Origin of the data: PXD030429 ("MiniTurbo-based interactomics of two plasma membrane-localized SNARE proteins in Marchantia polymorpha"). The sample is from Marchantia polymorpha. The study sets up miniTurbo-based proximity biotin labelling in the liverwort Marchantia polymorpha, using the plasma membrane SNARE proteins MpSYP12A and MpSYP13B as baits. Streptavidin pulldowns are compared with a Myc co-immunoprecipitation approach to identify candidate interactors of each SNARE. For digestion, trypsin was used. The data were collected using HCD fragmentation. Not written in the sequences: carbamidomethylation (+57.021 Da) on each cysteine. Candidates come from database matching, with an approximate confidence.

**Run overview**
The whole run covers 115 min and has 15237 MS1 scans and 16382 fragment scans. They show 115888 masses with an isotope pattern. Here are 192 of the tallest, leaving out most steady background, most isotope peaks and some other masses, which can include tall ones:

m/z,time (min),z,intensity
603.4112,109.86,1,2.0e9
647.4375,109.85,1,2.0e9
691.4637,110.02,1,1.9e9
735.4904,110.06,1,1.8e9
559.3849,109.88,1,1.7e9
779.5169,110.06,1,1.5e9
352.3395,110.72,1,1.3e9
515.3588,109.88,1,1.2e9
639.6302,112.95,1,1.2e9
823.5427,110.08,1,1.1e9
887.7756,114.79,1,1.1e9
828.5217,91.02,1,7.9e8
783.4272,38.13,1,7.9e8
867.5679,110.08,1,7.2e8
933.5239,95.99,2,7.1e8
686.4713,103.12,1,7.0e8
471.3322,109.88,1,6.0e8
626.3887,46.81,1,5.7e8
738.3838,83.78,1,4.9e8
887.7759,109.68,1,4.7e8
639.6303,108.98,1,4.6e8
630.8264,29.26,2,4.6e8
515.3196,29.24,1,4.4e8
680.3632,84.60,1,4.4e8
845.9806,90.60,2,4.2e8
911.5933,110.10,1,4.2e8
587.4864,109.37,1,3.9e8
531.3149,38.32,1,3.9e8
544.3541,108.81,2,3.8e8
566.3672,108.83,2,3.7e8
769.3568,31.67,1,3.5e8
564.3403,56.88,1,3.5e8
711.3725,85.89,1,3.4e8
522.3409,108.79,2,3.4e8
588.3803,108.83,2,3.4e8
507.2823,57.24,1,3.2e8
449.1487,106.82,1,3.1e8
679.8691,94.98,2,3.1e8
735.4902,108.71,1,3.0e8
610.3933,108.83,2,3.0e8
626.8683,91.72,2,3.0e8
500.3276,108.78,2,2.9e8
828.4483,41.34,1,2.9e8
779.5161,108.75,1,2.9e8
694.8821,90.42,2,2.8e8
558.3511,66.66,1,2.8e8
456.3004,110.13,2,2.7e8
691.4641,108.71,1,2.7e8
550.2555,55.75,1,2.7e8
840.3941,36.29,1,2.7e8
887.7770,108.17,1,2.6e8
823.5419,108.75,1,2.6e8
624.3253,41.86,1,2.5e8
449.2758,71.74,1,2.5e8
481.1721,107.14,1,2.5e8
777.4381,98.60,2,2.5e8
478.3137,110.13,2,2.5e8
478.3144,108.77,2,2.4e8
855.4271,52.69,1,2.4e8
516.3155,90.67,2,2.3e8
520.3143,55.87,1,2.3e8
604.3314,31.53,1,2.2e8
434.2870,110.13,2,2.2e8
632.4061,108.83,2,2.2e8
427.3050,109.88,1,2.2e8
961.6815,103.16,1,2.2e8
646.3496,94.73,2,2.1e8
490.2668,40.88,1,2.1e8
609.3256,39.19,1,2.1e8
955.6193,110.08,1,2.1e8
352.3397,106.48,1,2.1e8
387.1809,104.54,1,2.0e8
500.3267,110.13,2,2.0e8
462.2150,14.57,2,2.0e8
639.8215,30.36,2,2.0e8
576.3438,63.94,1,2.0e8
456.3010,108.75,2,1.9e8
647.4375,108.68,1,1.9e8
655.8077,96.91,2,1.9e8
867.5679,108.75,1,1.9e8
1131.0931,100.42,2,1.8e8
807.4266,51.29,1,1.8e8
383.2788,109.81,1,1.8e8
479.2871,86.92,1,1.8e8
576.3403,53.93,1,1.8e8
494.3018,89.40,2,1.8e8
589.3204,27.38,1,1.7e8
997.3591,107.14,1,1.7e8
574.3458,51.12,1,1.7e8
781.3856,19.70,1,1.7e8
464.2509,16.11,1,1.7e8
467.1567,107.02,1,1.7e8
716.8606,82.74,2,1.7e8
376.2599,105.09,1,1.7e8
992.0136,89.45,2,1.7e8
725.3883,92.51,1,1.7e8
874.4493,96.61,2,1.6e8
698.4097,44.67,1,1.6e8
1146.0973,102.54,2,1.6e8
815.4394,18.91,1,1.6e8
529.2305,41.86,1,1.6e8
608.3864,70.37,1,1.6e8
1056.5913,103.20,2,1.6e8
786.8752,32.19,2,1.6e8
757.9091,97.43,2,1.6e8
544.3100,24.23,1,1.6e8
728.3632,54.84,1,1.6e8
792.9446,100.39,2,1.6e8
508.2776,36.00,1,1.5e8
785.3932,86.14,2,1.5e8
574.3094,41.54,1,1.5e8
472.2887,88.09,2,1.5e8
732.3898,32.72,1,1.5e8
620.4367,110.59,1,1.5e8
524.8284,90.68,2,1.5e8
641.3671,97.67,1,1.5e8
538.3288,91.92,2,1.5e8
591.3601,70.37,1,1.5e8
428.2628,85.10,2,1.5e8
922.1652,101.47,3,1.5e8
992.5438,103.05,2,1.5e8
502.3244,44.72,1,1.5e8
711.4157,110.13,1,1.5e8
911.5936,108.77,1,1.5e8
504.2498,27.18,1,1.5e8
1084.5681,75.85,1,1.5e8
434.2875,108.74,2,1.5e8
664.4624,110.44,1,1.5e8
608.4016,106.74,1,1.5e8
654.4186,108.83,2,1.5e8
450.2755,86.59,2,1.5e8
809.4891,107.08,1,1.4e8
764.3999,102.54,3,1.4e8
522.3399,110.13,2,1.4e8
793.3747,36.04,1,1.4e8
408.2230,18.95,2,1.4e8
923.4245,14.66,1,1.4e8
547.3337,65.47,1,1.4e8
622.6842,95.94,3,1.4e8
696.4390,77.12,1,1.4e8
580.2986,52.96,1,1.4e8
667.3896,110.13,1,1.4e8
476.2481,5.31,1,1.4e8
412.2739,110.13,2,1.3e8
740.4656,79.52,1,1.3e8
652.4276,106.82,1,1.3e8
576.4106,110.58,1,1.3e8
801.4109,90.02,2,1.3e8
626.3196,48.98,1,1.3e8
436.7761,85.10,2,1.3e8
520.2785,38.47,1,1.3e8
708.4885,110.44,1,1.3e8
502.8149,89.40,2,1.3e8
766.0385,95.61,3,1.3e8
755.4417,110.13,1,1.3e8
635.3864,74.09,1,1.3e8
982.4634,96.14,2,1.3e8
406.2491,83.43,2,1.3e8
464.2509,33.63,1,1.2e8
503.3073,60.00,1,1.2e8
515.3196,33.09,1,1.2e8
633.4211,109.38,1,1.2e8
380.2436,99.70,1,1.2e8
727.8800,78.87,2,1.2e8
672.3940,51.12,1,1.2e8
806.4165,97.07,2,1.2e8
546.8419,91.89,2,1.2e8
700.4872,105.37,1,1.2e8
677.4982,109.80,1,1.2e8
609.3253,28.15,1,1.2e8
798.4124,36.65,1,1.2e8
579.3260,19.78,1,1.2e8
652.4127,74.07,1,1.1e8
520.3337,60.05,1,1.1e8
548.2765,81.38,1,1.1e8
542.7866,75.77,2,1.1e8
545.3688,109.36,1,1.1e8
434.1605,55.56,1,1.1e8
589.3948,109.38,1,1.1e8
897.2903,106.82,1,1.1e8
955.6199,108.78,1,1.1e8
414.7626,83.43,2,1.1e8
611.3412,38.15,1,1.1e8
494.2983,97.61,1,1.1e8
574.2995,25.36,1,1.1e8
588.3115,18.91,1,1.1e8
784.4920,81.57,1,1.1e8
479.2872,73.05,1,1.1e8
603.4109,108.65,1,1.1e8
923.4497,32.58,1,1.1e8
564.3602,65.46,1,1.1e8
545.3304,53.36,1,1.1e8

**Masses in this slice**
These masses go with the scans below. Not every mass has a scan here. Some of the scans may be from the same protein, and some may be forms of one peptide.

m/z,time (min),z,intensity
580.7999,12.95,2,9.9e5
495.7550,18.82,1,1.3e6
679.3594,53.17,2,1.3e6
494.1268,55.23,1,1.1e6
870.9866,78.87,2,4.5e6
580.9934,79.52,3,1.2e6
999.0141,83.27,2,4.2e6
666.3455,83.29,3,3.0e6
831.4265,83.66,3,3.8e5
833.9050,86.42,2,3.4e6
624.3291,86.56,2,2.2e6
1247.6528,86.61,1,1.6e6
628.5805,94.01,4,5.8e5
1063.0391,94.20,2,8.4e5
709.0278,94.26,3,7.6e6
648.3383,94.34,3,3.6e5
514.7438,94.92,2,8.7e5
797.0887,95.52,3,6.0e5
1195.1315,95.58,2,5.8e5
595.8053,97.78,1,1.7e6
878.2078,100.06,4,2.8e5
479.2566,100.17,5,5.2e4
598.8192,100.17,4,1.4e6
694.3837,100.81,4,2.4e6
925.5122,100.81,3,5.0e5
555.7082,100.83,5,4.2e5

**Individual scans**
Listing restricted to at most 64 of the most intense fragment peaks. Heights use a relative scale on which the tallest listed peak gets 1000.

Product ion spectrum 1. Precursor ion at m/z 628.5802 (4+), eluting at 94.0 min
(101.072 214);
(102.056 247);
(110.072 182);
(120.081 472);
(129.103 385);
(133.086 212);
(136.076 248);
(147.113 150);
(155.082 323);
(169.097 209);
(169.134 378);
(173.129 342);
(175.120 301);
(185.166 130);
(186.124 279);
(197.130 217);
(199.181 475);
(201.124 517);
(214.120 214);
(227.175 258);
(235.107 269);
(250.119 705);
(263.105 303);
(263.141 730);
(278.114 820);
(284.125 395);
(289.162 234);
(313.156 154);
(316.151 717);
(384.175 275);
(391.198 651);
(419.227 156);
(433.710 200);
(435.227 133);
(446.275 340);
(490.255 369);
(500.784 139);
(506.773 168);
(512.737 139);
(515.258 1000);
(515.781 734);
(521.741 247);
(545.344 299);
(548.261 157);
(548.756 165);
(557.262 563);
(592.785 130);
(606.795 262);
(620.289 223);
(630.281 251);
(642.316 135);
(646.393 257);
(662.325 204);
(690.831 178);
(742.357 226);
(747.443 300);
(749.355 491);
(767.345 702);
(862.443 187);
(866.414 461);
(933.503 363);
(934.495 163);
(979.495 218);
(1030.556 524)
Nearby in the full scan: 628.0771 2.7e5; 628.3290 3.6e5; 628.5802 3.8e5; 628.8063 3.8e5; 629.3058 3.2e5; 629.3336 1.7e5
Best hit: QQQKEAEEAAVAPVPGETTVVTAR via the M+2 peak - 0.99
Protein: BAT2 N-terminal domain-containing protein (AXG93_4291s1000, A0A176VQG3)
Peak assignments: y1 (175.120), y4 (446.275), y5 (545.344), y6 (646.393), y7 (747.443), y9 (933.503), y10 (1030.556), y10 2+ (515.781), y19 2+ (934.495), b5 (642.316), b9 2+ (521.741), b10 2+ (557.262), b11 2+ (606.795), b13 2+ (690.831), y10-H2O 2+ (506.773), b5-NH3 2+ (313.156), b9-H2O 2+ (512.737), b10-H2O 2+ (548.261), b10-NH3 2+ (548.756), a1 (101.072), internal PGE (284.125), immonium E (102.056)

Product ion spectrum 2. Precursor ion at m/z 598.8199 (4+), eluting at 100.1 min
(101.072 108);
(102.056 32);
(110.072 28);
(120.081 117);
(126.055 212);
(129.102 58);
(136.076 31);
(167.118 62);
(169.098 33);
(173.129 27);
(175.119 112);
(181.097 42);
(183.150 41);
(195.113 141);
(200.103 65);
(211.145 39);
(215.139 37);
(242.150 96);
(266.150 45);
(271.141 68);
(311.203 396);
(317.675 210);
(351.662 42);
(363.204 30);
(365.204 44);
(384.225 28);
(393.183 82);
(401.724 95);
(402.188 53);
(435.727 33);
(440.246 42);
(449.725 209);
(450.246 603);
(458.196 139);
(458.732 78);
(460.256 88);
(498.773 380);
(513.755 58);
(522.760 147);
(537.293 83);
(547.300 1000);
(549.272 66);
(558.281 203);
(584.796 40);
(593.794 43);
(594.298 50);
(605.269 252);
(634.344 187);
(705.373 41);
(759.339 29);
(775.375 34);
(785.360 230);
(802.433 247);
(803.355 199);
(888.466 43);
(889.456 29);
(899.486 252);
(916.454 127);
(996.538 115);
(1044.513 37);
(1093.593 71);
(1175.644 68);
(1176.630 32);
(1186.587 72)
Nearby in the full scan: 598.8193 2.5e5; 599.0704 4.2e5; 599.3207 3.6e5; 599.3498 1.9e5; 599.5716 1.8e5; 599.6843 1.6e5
Best hit: RGEDFPTLQAALPPPPAPPQHR - 0.99
Protein: BAT2 N-terminal domain-containing protein (AXG93_4291s1000, A0A176VQG3)
Peak assignments: y1 (175.119), y4 (537.293), y5 (634.344), y5 2+ (317.675), y7 (802.433), y7 2+ (401.724), y8 (899.486), y8 2+ (450.246), y9 (996.538), y9 2+ (498.773), y10 (1093.593), y10 2+ (547.300), y10 3+ (365.204), b4 (458.196), b5 (605.269), b6 2+ (351.662), b7 2+ (402.188), b8 (916.454), b8 2+ (458.732), b9 (1044.513), b9 2+ (522.760), b10 2+ (558.281), b11 (1186.587), b11 2+ (593.794), b7-H2O (785.360), b7-H2O 2+ (393.183), b8-H2O 2+ (449.725), b9-H2O 2+ (513.755), b10-H2O 2+ (549.272), b11-H2O 2+ (584.796), internal PP-CO (167.118), internal PA (169.098), internal LP-CO (183.150), internal PP (195.113), internal QA (200.103), internal LP (211.145), internal TL (215.139), internal LQ (242.150), internal PPA (266.150), internal QAA (271.141), internal PPPA (363.204), internal LQAA (384.225), internal PPPPA (460.256), immonium Q (101.072), immonium E (102.056), immonium H (110.072), immonium F (120.081), b11 2+ iso1 (594.298)

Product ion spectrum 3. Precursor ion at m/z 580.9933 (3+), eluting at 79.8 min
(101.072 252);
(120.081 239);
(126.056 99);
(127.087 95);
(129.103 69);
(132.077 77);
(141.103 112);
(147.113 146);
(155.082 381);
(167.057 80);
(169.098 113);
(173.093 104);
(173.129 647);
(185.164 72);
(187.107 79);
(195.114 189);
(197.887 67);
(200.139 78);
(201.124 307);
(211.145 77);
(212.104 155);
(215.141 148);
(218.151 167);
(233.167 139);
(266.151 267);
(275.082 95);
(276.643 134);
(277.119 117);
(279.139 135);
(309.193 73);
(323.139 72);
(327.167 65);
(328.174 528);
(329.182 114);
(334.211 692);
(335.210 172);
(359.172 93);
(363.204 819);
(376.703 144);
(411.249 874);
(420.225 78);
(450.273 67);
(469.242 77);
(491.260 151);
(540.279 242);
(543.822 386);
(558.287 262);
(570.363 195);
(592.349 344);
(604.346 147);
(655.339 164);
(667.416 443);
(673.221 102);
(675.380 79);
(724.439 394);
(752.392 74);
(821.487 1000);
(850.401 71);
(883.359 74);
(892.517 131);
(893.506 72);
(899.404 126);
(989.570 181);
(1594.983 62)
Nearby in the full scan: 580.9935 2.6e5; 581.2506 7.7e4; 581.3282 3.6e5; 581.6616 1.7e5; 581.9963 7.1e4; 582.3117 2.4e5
Best hit: TVQASAPPPAPGPPAAIAK - 0.99
Protein: BAT2 N-terminal domain-containing protein (AXG93_4291s1000, A0A176VQG3)
Peak assignments: y1 (147.113), y2 (218.151), y6 (570.363), y7 (667.416), y7 2+ (334.211), y8 (724.439), y9 (821.487), y9 2+ (411.249), y10 (892.517), y11 (989.570), y12 2+ (543.822), y13 2+ (592.349), b2 (201.124), b3 (329.182), b6 (558.287), b7 (655.339), b8 (752.392), y1-H2O (129.103), y2-H2O (200.139), b5-H2O (469.242), b6-H2O (540.279), a2 (173.129), internal PG-CO (127.087), internal AP-CO (141.103), internal PG (155.082), internal AP (169.098), internal PP (195.114), internal APP (266.151), internal ASAP (327.167), internal APPP (363.204), internal PPAPG (420.225), internal PPAAI (450.273), internal PGPPAA (491.260), immonium Q (101.072)

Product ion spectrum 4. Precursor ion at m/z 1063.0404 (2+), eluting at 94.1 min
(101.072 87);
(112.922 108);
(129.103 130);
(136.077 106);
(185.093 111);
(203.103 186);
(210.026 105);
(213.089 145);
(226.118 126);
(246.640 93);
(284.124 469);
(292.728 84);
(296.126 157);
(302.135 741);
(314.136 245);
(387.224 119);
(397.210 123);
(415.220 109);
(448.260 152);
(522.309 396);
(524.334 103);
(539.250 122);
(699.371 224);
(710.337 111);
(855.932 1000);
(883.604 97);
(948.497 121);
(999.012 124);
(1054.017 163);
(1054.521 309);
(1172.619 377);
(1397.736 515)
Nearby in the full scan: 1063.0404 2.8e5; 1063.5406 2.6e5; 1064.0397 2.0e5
Best hit: ETALPSEPQPAGQAGSRPGFK - 0.90
Protein: BAT2 N-terminal domain-containing protein (AXG93_4291s1000, A0A176VQG3)
Peak assignments: y4 (448.260), y12 (1172.619), y14 (1397.736), y14 2+ (699.371), y17 2+ (855.932), b3 (302.135), b4 (415.220), y1-H2O (129.103), b2-H2O (213.089), b3-H2O (284.124), b4-H2O (397.210), b7-H2O (710.337), a2 (203.103), a4 (387.224), parent-NH3 2+ (1054.521), internal PS (185.093), internal PQ (226.118), internal PSE-H2O (296.126), internal PSE (314.136), internal PSEPQ (539.250), immonium Q (101.072)

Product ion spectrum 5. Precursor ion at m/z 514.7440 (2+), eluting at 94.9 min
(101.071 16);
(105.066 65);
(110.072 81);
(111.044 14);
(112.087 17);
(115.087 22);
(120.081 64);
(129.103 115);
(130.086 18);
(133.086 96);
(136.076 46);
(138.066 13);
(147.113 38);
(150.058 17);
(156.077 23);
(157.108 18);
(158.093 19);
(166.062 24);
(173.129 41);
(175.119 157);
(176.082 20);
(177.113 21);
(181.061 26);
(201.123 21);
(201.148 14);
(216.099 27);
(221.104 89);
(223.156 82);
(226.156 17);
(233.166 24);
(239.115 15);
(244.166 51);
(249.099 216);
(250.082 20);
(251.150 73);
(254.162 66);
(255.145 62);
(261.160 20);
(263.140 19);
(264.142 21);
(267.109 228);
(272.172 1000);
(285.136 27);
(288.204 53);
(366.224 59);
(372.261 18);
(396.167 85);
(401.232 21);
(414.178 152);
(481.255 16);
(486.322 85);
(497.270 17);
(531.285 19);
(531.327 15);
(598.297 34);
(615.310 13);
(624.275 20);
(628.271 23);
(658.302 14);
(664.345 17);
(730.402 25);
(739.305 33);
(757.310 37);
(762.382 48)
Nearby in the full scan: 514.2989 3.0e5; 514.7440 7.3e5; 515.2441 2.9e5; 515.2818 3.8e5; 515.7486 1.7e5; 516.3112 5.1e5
Best hit: EHFIDDPR - 0.95
Protein: BAT2 N-terminal domain-containing protein (AXG93_4291s1000, A0A176VQG3)
Peak assignments: y1 (175.119), y2 (272.172), y5 (615.310), y6 (762.382), b2 (267.109), b3 (414.178), b6 (757.310), y1-H2O (157.108), y1-NH3 (158.093), y2-H2O (254.162), y2-NH3 (255.145), b2-H2O (249.099), b3-H2O (396.167), b5-H2O (624.275), b6-H2O (739.305), a2 (239.115), internal FI-CO (233.166), internal FI (261.160), internal HF (285.136), immonium H (110.072), immonium R-NH3 (112.087), immonium F (120.081)

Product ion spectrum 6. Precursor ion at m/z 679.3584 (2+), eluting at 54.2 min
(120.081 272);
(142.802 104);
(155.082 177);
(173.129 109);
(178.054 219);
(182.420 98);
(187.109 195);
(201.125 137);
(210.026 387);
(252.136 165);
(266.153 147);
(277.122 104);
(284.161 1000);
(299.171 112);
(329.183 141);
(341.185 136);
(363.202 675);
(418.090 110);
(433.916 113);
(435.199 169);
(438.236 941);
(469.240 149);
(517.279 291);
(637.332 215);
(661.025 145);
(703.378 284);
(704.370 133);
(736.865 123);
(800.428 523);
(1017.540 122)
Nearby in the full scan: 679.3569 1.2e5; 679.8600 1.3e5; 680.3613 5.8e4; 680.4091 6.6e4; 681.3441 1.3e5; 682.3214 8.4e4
Relative to scan 3, this peptide measures about 383.26 Da lighter. The peaks in common include scan 3's b2 and b3. Moved by the same mass: scan 3's y6 to 187.109 (y2 here), y7 to 284.161 (y3 here), y8 to 341.185 (y4 here), y9 to 438.236 (y5 here).
Best hit: TVQASAPPPAPGPPA - 0.99
Protein: BAT2 N-terminal domain-containing protein (AXG93_4291s1000, A0A176VQG3)
Peak assignments: y2 (187.109), y3 (284.161), y4 (341.185), y5 (438.236), y8 (703.378), y9 (800.428), b2 (201.125), b3 (329.183), b11 (1017.540), y3-H2O (266.153), b5-H2O (469.240), b7-H2O (637.332), a2 (173.129), internal PG (155.082), internal PGP (252.136), internal VQA (299.171), internal APPP (363.202), internal PPPAPG (517.279)

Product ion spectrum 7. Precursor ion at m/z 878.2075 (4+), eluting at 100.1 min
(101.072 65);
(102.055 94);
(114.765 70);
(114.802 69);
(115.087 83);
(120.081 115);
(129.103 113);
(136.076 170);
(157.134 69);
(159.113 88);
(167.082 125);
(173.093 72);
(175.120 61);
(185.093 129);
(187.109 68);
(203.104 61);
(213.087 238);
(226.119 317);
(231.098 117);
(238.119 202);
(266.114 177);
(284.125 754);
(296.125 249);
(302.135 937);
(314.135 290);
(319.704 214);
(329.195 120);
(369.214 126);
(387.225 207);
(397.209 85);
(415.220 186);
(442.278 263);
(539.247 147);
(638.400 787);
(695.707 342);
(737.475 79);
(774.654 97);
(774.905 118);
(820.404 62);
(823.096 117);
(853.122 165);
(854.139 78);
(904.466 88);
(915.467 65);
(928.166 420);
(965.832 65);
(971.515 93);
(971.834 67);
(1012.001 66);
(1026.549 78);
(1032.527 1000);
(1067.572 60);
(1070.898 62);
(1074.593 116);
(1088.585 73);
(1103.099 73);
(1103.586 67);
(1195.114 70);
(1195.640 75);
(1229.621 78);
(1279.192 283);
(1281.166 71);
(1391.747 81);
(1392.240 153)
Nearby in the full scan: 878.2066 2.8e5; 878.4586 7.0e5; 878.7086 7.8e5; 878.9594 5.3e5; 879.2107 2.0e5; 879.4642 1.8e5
Against scan 4, this peptide measures about 1384.73 Da heavier. Shared peaks include scan 4's b3 and b4. Moved by the same mass, divided by the ion's charge: that scan's y14 2+ to 1391.747 (y27 2+ here).
Best hit: ETALPSEPQPAGQAGSRPGFKTEVSSYVPVLPGR - 0.90
Protein: BAT2 N-terminal domain-containing protein (AXG93_4291s1000, A0A176VQG3)
Peak assignments: y1 (175.120), y3 (329.195), y4 (442.278), y6 (638.400), y6 2+ (319.704), y7 (737.475), y10 (1074.593), y23 2+ (1195.114), y25 2+ (1279.192), y25 3+ (853.122), y27 2+ (1391.747), y27 3+ (928.166), y30 3+ (1032.527), b2 (231.098), b3 (302.135), b4 (415.220), b2-H2O (213.087), b3-H2O (284.125), b4-H2O (397.209), a1 (102.055), a2 (203.104), a4 (387.225), internal VS-CO (159.113), internal PS-H2O (167.082), internal TA (173.093), internal PS (185.093), internal VS (187.109), internal PQ (226.119), internal PSE-H2O (296.125), internal PSE (314.135), internal ALPS (369.214), internal PSEPQ (539.247), immonium Q (101.072), immonium F (120.081), immonium Y (136.076), y27 2+ iso1 (1392.240)

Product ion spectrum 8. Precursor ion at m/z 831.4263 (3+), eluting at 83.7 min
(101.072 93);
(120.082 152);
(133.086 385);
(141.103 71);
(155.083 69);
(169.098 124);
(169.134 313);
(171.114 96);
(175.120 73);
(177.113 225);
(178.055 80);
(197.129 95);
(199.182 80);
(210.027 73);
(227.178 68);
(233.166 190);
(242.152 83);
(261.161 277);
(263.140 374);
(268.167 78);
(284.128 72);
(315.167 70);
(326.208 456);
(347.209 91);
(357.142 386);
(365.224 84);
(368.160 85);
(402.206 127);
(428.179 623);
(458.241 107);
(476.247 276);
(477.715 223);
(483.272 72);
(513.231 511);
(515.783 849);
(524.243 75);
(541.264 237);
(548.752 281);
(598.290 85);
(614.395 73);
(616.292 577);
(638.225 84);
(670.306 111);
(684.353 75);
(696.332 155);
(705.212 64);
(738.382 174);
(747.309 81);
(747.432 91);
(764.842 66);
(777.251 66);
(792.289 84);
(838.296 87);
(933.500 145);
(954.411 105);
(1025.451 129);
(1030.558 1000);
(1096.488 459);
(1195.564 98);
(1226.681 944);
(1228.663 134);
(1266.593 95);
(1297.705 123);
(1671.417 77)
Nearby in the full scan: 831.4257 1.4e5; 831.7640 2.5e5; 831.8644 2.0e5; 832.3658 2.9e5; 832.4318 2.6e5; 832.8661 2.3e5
Best hit: [Gln->pyro-Glu]-QQQKEAEEAAVAPVPGETTVVTAR - 0.99
Protein: BAT2 N-terminal domain-containing protein (AXG93_4291s1000, A0A176VQG3)
Peak assignments: y1 (175.120), y3 (347.209), y7 (747.432), y9 (933.500), y10 (1030.558), y10 2+ (515.783), y12 (1226.681), y13 (1297.705), b3 (368.160), b6 (696.332), b8 (954.411), b8 2+ (477.715), b9 (1025.451), b9 2+ (513.231), b10 (1096.488), b10 2+ (548.752), b11 (1195.564), b11 2+ (598.290), b12 (1266.593), y9-H2O 2+ (458.241), internal AP-CO (141.103), internal PG (155.083), internal AP (169.098), internal PV-CO (169.134), internal AV (171.114), internal PV (197.129), internal AAV (242.152), internal VAP (268.167), internal PGE (284.128), immonium Q (101.072)

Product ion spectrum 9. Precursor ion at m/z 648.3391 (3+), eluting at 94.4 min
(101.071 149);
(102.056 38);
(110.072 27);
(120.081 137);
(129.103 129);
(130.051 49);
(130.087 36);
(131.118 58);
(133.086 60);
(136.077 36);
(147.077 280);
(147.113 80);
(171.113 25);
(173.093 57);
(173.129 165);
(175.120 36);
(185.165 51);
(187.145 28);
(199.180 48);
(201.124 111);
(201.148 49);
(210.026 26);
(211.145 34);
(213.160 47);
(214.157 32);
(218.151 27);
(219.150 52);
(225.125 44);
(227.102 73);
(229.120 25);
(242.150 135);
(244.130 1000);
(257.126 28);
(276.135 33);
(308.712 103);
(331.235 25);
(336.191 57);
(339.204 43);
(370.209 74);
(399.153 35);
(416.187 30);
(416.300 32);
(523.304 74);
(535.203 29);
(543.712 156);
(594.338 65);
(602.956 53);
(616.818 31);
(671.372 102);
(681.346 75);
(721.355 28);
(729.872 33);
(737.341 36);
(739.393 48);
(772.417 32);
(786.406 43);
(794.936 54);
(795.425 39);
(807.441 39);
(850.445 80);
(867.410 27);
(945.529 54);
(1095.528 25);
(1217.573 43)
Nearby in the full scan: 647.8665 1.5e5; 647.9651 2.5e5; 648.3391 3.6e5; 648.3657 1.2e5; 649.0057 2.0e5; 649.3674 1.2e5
Best hit: LQQLSQKHPGDEPLQPQ - 0.99
Protein: BAT2 N-terminal domain-containing protein (AXG93_4291s1000, A0A176VQG3)
Peak assignments: y1 (147.077), y2 (244.130), b2 (242.150), b3 (370.209), b12 2+ (681.346), b13 2+ (729.872), b15 2+ (850.445), y1-NH3 (130.051), y2-NH3 (227.102), b2-NH3 (225.125), b8-H2O (945.529), b13-NH3 2+ (721.355), a2 (214.157), internal LS-CO (173.129), internal LS (201.124), internal PL (211.145), internal QQ (257.126), internal PLQ (339.204), internal PGDE (399.153), immonium Q (101.071), immonium E (102.056), immonium H (110.072)

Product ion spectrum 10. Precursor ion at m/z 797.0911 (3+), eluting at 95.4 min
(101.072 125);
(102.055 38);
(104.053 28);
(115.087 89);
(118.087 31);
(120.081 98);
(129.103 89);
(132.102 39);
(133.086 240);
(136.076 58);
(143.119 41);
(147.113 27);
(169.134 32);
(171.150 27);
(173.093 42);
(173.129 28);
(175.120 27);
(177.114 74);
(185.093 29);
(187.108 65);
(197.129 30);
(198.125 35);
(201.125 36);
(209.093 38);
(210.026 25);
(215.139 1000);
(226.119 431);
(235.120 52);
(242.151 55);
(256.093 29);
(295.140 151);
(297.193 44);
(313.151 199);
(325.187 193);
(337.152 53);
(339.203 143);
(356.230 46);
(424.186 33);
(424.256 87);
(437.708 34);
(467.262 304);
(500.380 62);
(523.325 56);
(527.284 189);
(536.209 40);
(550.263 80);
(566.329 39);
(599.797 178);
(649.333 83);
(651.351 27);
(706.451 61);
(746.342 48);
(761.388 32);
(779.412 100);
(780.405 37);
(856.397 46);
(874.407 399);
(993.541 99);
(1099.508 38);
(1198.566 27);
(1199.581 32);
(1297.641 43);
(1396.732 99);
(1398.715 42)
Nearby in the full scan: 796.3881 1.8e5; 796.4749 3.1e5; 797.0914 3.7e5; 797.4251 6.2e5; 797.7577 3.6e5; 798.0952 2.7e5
Best hit: HPGDEPLQPQVVVPQLQPSQPV - 0.99
Protein: BAT2 N-terminal domain-containing protein (AXG93_4291s1000, A0A176VQG3)
Peak assignments: y1 (118.087), y2 (215.139), y5 (527.284), y9 (993.541), b2 (235.120), b5 (536.209), b7 (746.342), b8 (874.407), b8 2+ (437.708), b10 (1099.508), b10 2+ (550.263), b11 (1198.566), b11 2+ (599.797), b12 (1297.641), b12 2+ (649.333), b13 (1396.732), y2-H2O (197.129), y3-H2O (325.187), b8-H2O (856.397), internal PS (185.093), internal QP-CO (198.125), internal QP (226.119), internal LQ (242.151), internal QPS-H2O (295.140), internal QPS (313.151), internal PLQ (339.203), internal PQVV (424.256), internal LQPQ (467.262), internal PQVVV (523.325), internal PQLQPS (651.351), immonium Q (101.072), immonium E (102.055)

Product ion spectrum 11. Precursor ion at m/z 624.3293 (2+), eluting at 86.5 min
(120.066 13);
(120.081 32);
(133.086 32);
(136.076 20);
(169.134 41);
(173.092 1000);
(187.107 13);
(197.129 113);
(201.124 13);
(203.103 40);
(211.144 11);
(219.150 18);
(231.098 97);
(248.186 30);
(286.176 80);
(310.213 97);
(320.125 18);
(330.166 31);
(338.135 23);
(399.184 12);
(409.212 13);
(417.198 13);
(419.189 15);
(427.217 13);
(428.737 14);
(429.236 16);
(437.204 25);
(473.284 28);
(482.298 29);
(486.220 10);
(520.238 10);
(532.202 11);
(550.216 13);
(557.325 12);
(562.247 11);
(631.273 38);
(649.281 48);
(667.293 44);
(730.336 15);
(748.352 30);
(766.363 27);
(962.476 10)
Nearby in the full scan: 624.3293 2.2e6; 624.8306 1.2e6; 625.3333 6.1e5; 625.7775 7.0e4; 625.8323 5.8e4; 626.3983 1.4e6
Best hit: TEVSSYVPVLPG - 0.99
Protein: BAT2 N-terminal domain-containing protein (AXG93_4291s1000, A0A176VQG3)
Peak assignments: y2 (173.092), y3 (286.176), y5 (482.298), b2 (231.098), b3 (330.166), b4 (417.198), b6 (667.293), b7 (766.363), b9 (962.476), b4-H2O (399.184), b5-H2O (486.220), b6-H2O (649.281), b7-H2O (748.352), a2 (203.103), internal VP-CO (169.134), internal VS (187.107), internal VP (197.129), internal LP (211.144), internal PVL (310.213), internal SSY-H2O (320.125), internal SSY (338.135), internal VSSY (437.204), immonium Y (136.076)

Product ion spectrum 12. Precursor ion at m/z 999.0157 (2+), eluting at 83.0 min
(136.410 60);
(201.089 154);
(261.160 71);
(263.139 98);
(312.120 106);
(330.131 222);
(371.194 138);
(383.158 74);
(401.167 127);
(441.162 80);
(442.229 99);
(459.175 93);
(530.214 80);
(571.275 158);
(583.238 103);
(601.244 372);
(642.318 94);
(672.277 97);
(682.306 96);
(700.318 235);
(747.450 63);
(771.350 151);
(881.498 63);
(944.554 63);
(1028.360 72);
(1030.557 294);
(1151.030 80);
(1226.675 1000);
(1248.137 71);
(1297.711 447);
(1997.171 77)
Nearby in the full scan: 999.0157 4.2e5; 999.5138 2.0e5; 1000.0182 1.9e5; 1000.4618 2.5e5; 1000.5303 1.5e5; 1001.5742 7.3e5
Relative to scan 8, this peptide measures about 495.24 Da lighter. The peaks in common include that scan's y7, y10, y12 and y13. Moved by the same mass: scan 8's b6 to 201.089 (b2 here), b8 to 459.175 (b4 here), b9 to 530.214 (b5 here), b10 to 601.244 (b6 here), b11 to 700.318 (b7 here).
Best hit: EAEEAAVAPVPGETTVVTAR - 0.90
Protein: BAT2 N-terminal domain-containing protein (AXG93_4291s1000, A0A176VQG3)
Peak assignments: y7 (747.450), y10 (1030.557), y12 (1226.675), y13 (1297.711), b2 (201.089), b3 (330.131), b4 (459.175), b5 (530.214), b6 (601.244), b7 (700.318), b8 (771.350), b3-H2O (312.120), b4-H2O (441.162), b6-H2O (583.238), b7-H2O (682.306), internal EAAV (371.194), internal AEEA (401.167)

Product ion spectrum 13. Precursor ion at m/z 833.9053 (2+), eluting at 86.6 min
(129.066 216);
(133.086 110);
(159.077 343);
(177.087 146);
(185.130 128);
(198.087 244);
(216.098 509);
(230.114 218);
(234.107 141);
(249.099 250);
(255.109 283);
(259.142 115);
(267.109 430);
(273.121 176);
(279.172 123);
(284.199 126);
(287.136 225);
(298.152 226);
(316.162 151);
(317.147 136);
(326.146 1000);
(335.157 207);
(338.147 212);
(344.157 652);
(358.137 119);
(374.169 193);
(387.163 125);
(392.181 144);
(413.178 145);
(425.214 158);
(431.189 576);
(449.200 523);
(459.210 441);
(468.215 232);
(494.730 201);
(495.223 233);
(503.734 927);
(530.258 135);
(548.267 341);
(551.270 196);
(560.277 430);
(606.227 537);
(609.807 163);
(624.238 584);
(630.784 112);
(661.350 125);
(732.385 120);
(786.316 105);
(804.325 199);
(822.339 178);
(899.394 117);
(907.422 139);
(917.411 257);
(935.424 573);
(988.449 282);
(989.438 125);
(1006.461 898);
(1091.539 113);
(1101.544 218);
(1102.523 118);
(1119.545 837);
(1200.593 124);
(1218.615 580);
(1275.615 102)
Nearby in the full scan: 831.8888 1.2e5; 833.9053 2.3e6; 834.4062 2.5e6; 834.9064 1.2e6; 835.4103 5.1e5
Best hit: EHAGNDPTIALVGGTGAS - 0.99
Protein: BAT2 N-terminal domain-containing protein (AXG93_4291s1000, A0A176VQG3)
Peak assignments: y2 (177.087), y3 (234.107), y4 (335.157), y5 (392.181), y6 (449.200), y7 (548.267), y8 (661.350), y9 (732.385), b2 (267.109), b3 (338.147), b6 (624.238), b8 (822.339), b9 (935.424), b9 2+ (468.215), b10 (1006.461), b10 2+ (503.734), b11 (1119.545), b11 2+ (560.277), b12 (1218.615), b12 2+ (609.807), y2-H2O (159.077), y3-H2O (216.098), y4-H2O (317.147), y5-H2O (374.169), y6-H2O (431.189), y7-H2O (530.258), b2-H2O (249.099), b6-H2O (606.227), b8-H2O (804.325), b9-H2O (917.411), b9-H2O 2+ (459.210), b10-H2O (988.449), b10-NH3 (989.438), b10-H2O 2+ (494.730), b10-NH3 2+ (495.223), b11-H2O (1101.544), b11-NH3 (1102.523), b11-H2O 2+ (551.270), b12-H2O (1200.593), a9 (907.422), internal AG (129.066), internal IA (185.130), internal TGA (230.114), internal GGTG (273.121), internal ALV (284.199), internal GTGA (287.136), internal AGND (358.137)

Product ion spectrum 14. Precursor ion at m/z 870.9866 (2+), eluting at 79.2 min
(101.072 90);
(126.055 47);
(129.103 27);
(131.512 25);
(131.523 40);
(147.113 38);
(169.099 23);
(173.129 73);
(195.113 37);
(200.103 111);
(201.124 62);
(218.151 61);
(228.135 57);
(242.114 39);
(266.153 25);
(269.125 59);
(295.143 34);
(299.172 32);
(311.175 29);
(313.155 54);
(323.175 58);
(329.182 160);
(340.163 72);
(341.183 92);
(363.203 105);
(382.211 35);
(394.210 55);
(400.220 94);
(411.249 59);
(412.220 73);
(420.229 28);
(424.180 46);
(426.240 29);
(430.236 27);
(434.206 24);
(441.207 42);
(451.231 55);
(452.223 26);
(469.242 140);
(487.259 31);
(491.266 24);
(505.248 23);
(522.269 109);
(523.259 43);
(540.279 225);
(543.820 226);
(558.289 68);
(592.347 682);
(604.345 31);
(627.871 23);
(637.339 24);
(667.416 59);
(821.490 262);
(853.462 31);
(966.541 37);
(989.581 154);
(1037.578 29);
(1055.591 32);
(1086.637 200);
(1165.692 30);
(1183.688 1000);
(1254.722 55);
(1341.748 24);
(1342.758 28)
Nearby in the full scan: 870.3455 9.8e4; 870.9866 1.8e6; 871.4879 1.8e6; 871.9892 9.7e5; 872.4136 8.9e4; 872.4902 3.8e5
The same neutral mass as scan 3, in a different charge state. Shared peaks include scan 3's y1, y2, y7, y9, y9 2+, y11, y12 2+ and y13 2+.
Best hit: TVQASAPPPAPGPPAAIAK - 0.99
Protein: BAT2 N-terminal domain-containing protein (AXG93_4291s1000, A0A176VQG3)
Peak assignments: y1 (147.113), y2 (218.151), y7 (667.416), y9 (821.490), y9 2+ (411.249), y11 (989.581), y12 (1086.637), y12 2+ (543.820), y13 (1183.688), y13 2+ (592.347), y14 (1254.722), y14 2+ (627.871), y15 (1341.748), b2 (201.124), b3 (329.182), b4 (400.220), b6 (558.289), y1-H2O (129.103), b3-H2O (311.175), b4-H2O (382.211), b5-H2O (469.242), b6-H2O (540.279), b7-H2O (637.339), a2 (173.129), internal AP (169.099), internal PP (195.113), internal QA (200.103), internal VQ (228.135), internal APP (266.153), internal VQA (299.172), internal PAPG (323.175), internal APPP (363.203), internal PPAPG (420.229), internal PGPPAA (491.266), immonium Q (101.072), y15 iso1 (1342.758)

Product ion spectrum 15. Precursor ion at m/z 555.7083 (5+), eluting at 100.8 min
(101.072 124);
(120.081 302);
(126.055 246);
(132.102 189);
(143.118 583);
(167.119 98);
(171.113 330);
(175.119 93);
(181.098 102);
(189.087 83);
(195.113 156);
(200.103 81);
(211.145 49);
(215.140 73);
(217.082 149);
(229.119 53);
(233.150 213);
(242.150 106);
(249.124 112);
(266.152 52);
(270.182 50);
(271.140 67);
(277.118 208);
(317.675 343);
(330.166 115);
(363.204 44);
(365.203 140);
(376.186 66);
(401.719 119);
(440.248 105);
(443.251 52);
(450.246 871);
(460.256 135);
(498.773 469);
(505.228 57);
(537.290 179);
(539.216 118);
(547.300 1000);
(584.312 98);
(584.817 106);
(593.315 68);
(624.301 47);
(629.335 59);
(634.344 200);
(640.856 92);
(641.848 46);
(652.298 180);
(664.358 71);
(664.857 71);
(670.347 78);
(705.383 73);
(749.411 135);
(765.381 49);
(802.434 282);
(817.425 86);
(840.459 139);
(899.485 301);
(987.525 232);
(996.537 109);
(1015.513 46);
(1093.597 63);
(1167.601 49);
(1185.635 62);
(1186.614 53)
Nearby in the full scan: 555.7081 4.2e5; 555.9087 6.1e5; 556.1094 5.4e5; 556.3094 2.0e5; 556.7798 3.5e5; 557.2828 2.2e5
Relative to scan 2, this peptide measures about 382.25 Da heavier. Shared peaks include that scan's y7 2+, y8, y8 2+, y9, y9 2+, y10, y10 2+ and y10 3+. Shifted by that mass, divided by the ion's charge: that scan's b4 to 840.459 (b8 here), b5 to 987.525 (b9 here), b7 2+ to 593.315 (b11 2+ here), b10 2+ to 749.411 (b14 2+ here).
Best hit: AVVLRGEDFPTLQAALPPPPAPPQHR - 0.99
Protein: BAT2 N-terminal domain-containing protein (AXG93_4291s1000, A0A176VQG3)
Peak assignments: y1 (175.119), y4 (537.290), y5 (634.344), y5 2+ (317.675), y6 (705.383), y7 (802.434), y7 2+ (401.719), y8 (899.485), y8 2+ (450.246), y9 (996.537), y9 2+ (498.773), y10 (1093.597), y10 2+ (547.300), y10 3+ (365.203), b2 (171.113), b3 (270.182), b8 (840.459), b9 (987.525), b11 (1185.635), b11 2+ (593.315), b14 2+ (749.411), b11-H2O 2+ (584.312), b12-H2O 2+ (640.856), a2 (143.118), internal PP-CO (167.119), internal PP (195.113), internal QA (200.103), internal LP (211.145), internal TL (215.140), internal LQ (242.150), internal PPA (266.152), internal QAA (271.140), internal PPPA (363.204), internal PTLQ (440.248), internal PPPPA (460.256), immonium Q (101.072), immonium F (120.081), b11-H2O 2+ iso1 (584.817)

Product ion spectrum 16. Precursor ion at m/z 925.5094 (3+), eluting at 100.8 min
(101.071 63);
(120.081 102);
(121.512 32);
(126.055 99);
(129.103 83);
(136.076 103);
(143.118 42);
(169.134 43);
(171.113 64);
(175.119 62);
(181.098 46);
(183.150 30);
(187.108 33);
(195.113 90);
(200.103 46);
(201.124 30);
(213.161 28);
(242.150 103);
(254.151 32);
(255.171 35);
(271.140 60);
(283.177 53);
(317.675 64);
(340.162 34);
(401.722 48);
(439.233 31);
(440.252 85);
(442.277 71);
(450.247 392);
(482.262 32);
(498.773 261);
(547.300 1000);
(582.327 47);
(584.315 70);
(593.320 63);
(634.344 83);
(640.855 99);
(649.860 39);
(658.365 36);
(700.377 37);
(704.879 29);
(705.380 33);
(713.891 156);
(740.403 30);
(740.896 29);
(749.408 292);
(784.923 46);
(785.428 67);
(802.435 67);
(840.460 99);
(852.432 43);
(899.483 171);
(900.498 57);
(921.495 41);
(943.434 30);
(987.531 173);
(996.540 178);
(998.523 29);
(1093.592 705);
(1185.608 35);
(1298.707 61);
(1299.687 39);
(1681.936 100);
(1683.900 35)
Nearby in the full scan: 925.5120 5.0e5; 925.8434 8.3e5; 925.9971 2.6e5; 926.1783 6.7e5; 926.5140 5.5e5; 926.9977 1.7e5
The same neutral mass as scan 15, at another charge and at about the same time. Shared peaks include scan 15's y7, y7 2+, y8, y8 2+, y9, y9 2+, y10 and y10 2+.
Best hit: AVVLRGEDFPTLQAALPPPPAPPQHR - 0.99
Protein: BAT2 N-terminal domain-containing protein (AXG93_4291s1000, A0A176VQG3)
Peak assignments: y1 (175.119), y5 (634.344), y5 2+ (317.675), y6 (705.380), y7 (802.435), y7 2+ (401.722), y8 (899.483), y8 2+ (450.247), y9 (996.540), y9 2+ (498.773), y10 (1093.592), y10 2+ (547.300), b2 (171.113), b8 (840.460), b9 (987.531), b11 2+ (593.320), b12 (1298.707), b12 2+ (649.860), b13 2+ (713.891), b14 2+ (749.408), b15 2+ (784.923), b16 (1681.936), b11-H2O 2+ (584.315), b12-H2O 2+ (640.855), b13-H2O 2+ (704.879), b14-H2O 2+ (740.403), b14-NH3 2+ (740.896), a2 (143.118), internal PP (195.113), internal QA (200.103), internal VL (213.161), internal LQ (242.150), internal QAA (271.140), internal PTLQ (440.252), internal PTLQAA (582.327), immonium Q (101.071), immonium F (120.081), b15 2+ iso1 (785.428)

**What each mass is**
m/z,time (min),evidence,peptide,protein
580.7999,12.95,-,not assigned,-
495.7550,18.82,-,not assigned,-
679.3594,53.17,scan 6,TVQASAPPPAPGPPA,BAT2 N-terminal domain-containing protein (A0A176VQG3)
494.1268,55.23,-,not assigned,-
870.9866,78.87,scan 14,TVQASAPPPAPGPPAAIAK,BAT2 N-terminal domain-containing protein (A0A176VQG3)
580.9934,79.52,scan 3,TVQASAPPPAPGPPAAIAK,BAT2 N-terminal domain-containing protein (A0A176VQG3)
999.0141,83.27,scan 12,EAEEAAVAPVPGETTVVTAR,BAT2 N-terminal domain-containing protein (A0A176VQG3)
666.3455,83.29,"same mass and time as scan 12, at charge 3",EAEEAAVAPVPGETTVVTAR,BAT2 N-terminal domain-containing protein (A0A176VQG3)
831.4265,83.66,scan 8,[Gln->pyro-Glu]-QQQKEAEEAAVAPVPGETTVVTAR,BAT2 N-terminal domain-containing protein (A0A176VQG3)
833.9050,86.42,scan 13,EHAGNDPTIALVGGTGAS,BAT2 N-terminal domain-containing protein (A0A176VQG3)
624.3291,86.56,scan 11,TEVSSYVPVLPG,BAT2 N-terminal domain-containing protein (A0A176VQG3)
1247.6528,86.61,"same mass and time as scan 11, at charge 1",TEVSSYVPVLPG,BAT2 N-terminal domain-containing protein (A0A176VQG3)
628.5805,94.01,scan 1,QQQKEAEEAAVAPVPGETTVVTAR via the M+2 peak,BAT2 N-terminal domain-containing protein (A0A176VQG3)
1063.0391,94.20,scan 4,ETALPSEPQPAGQAGSRPGFK,BAT2 N-terminal domain-containing protein (A0A176VQG3)
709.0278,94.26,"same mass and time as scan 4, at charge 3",ETALPSEPQPAGQAGSRPGFK,BAT2 N-terminal domain-containing protein (A0A176VQG3)
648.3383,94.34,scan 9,LQQLSQKHPGDEPLQPQ,BAT2 N-terminal domain-containing protein (A0A176VQG3)
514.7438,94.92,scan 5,EHFIDDPR,BAT2 N-terminal domain-containing protein (A0A176VQG3)
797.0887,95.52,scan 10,HPGDEPLQPQVVVPQLQPSQPV,BAT2 N-terminal domain-containing protein (A0A176VQG3)
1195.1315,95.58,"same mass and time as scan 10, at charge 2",HPGDEPLQPQVVVPQLQPSQPV,BAT2 N-terminal domain-containing protein (A0A176VQG3)
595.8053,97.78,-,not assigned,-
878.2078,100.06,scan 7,ETALPSEPQPAGQAGSRPGFKTEVSSYVPVLPGR,BAT2 N-terminal domain-containing protein (A0A176VQG3)
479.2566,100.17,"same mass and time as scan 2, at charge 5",RGEDFPTLQAALPPPPAPPQHR,BAT2 N-terminal domain-containing protein (A0A176VQG3)
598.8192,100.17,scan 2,RGEDFPTLQAALPPPPAPPQHR,BAT2 N-terminal domain-containing protein (A0A176VQG3)
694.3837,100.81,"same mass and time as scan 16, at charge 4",AVVLRGEDFPTLQAALPPPPAPPQHR,BAT2 N-terminal domain-containing protein (A0A176VQG3)
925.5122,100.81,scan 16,AVVLRGEDFPTLQAALPPPPAPPQHR,BAT2 N-terminal domain-containing protein (A0A176VQG3)
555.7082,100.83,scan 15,AVVLRGEDFPTLQAALPPPPAPPQHR,BAT2 N-terminal domain-containing protein (A0A176VQG3)

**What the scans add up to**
- Scans 1, 2, 3, 4, 5, 6, 7, 8, 9, 10, 11, 12, 13, 14, 15 and 16: 13 peptides of BAT2 N-terminal domain-containing protein (AXG93_4291s1000, A0A176VQG3). These scans cover residues 140-157, 162-185, 244-288, 310-338, 354-387 and 429-436 of its 2921 residues.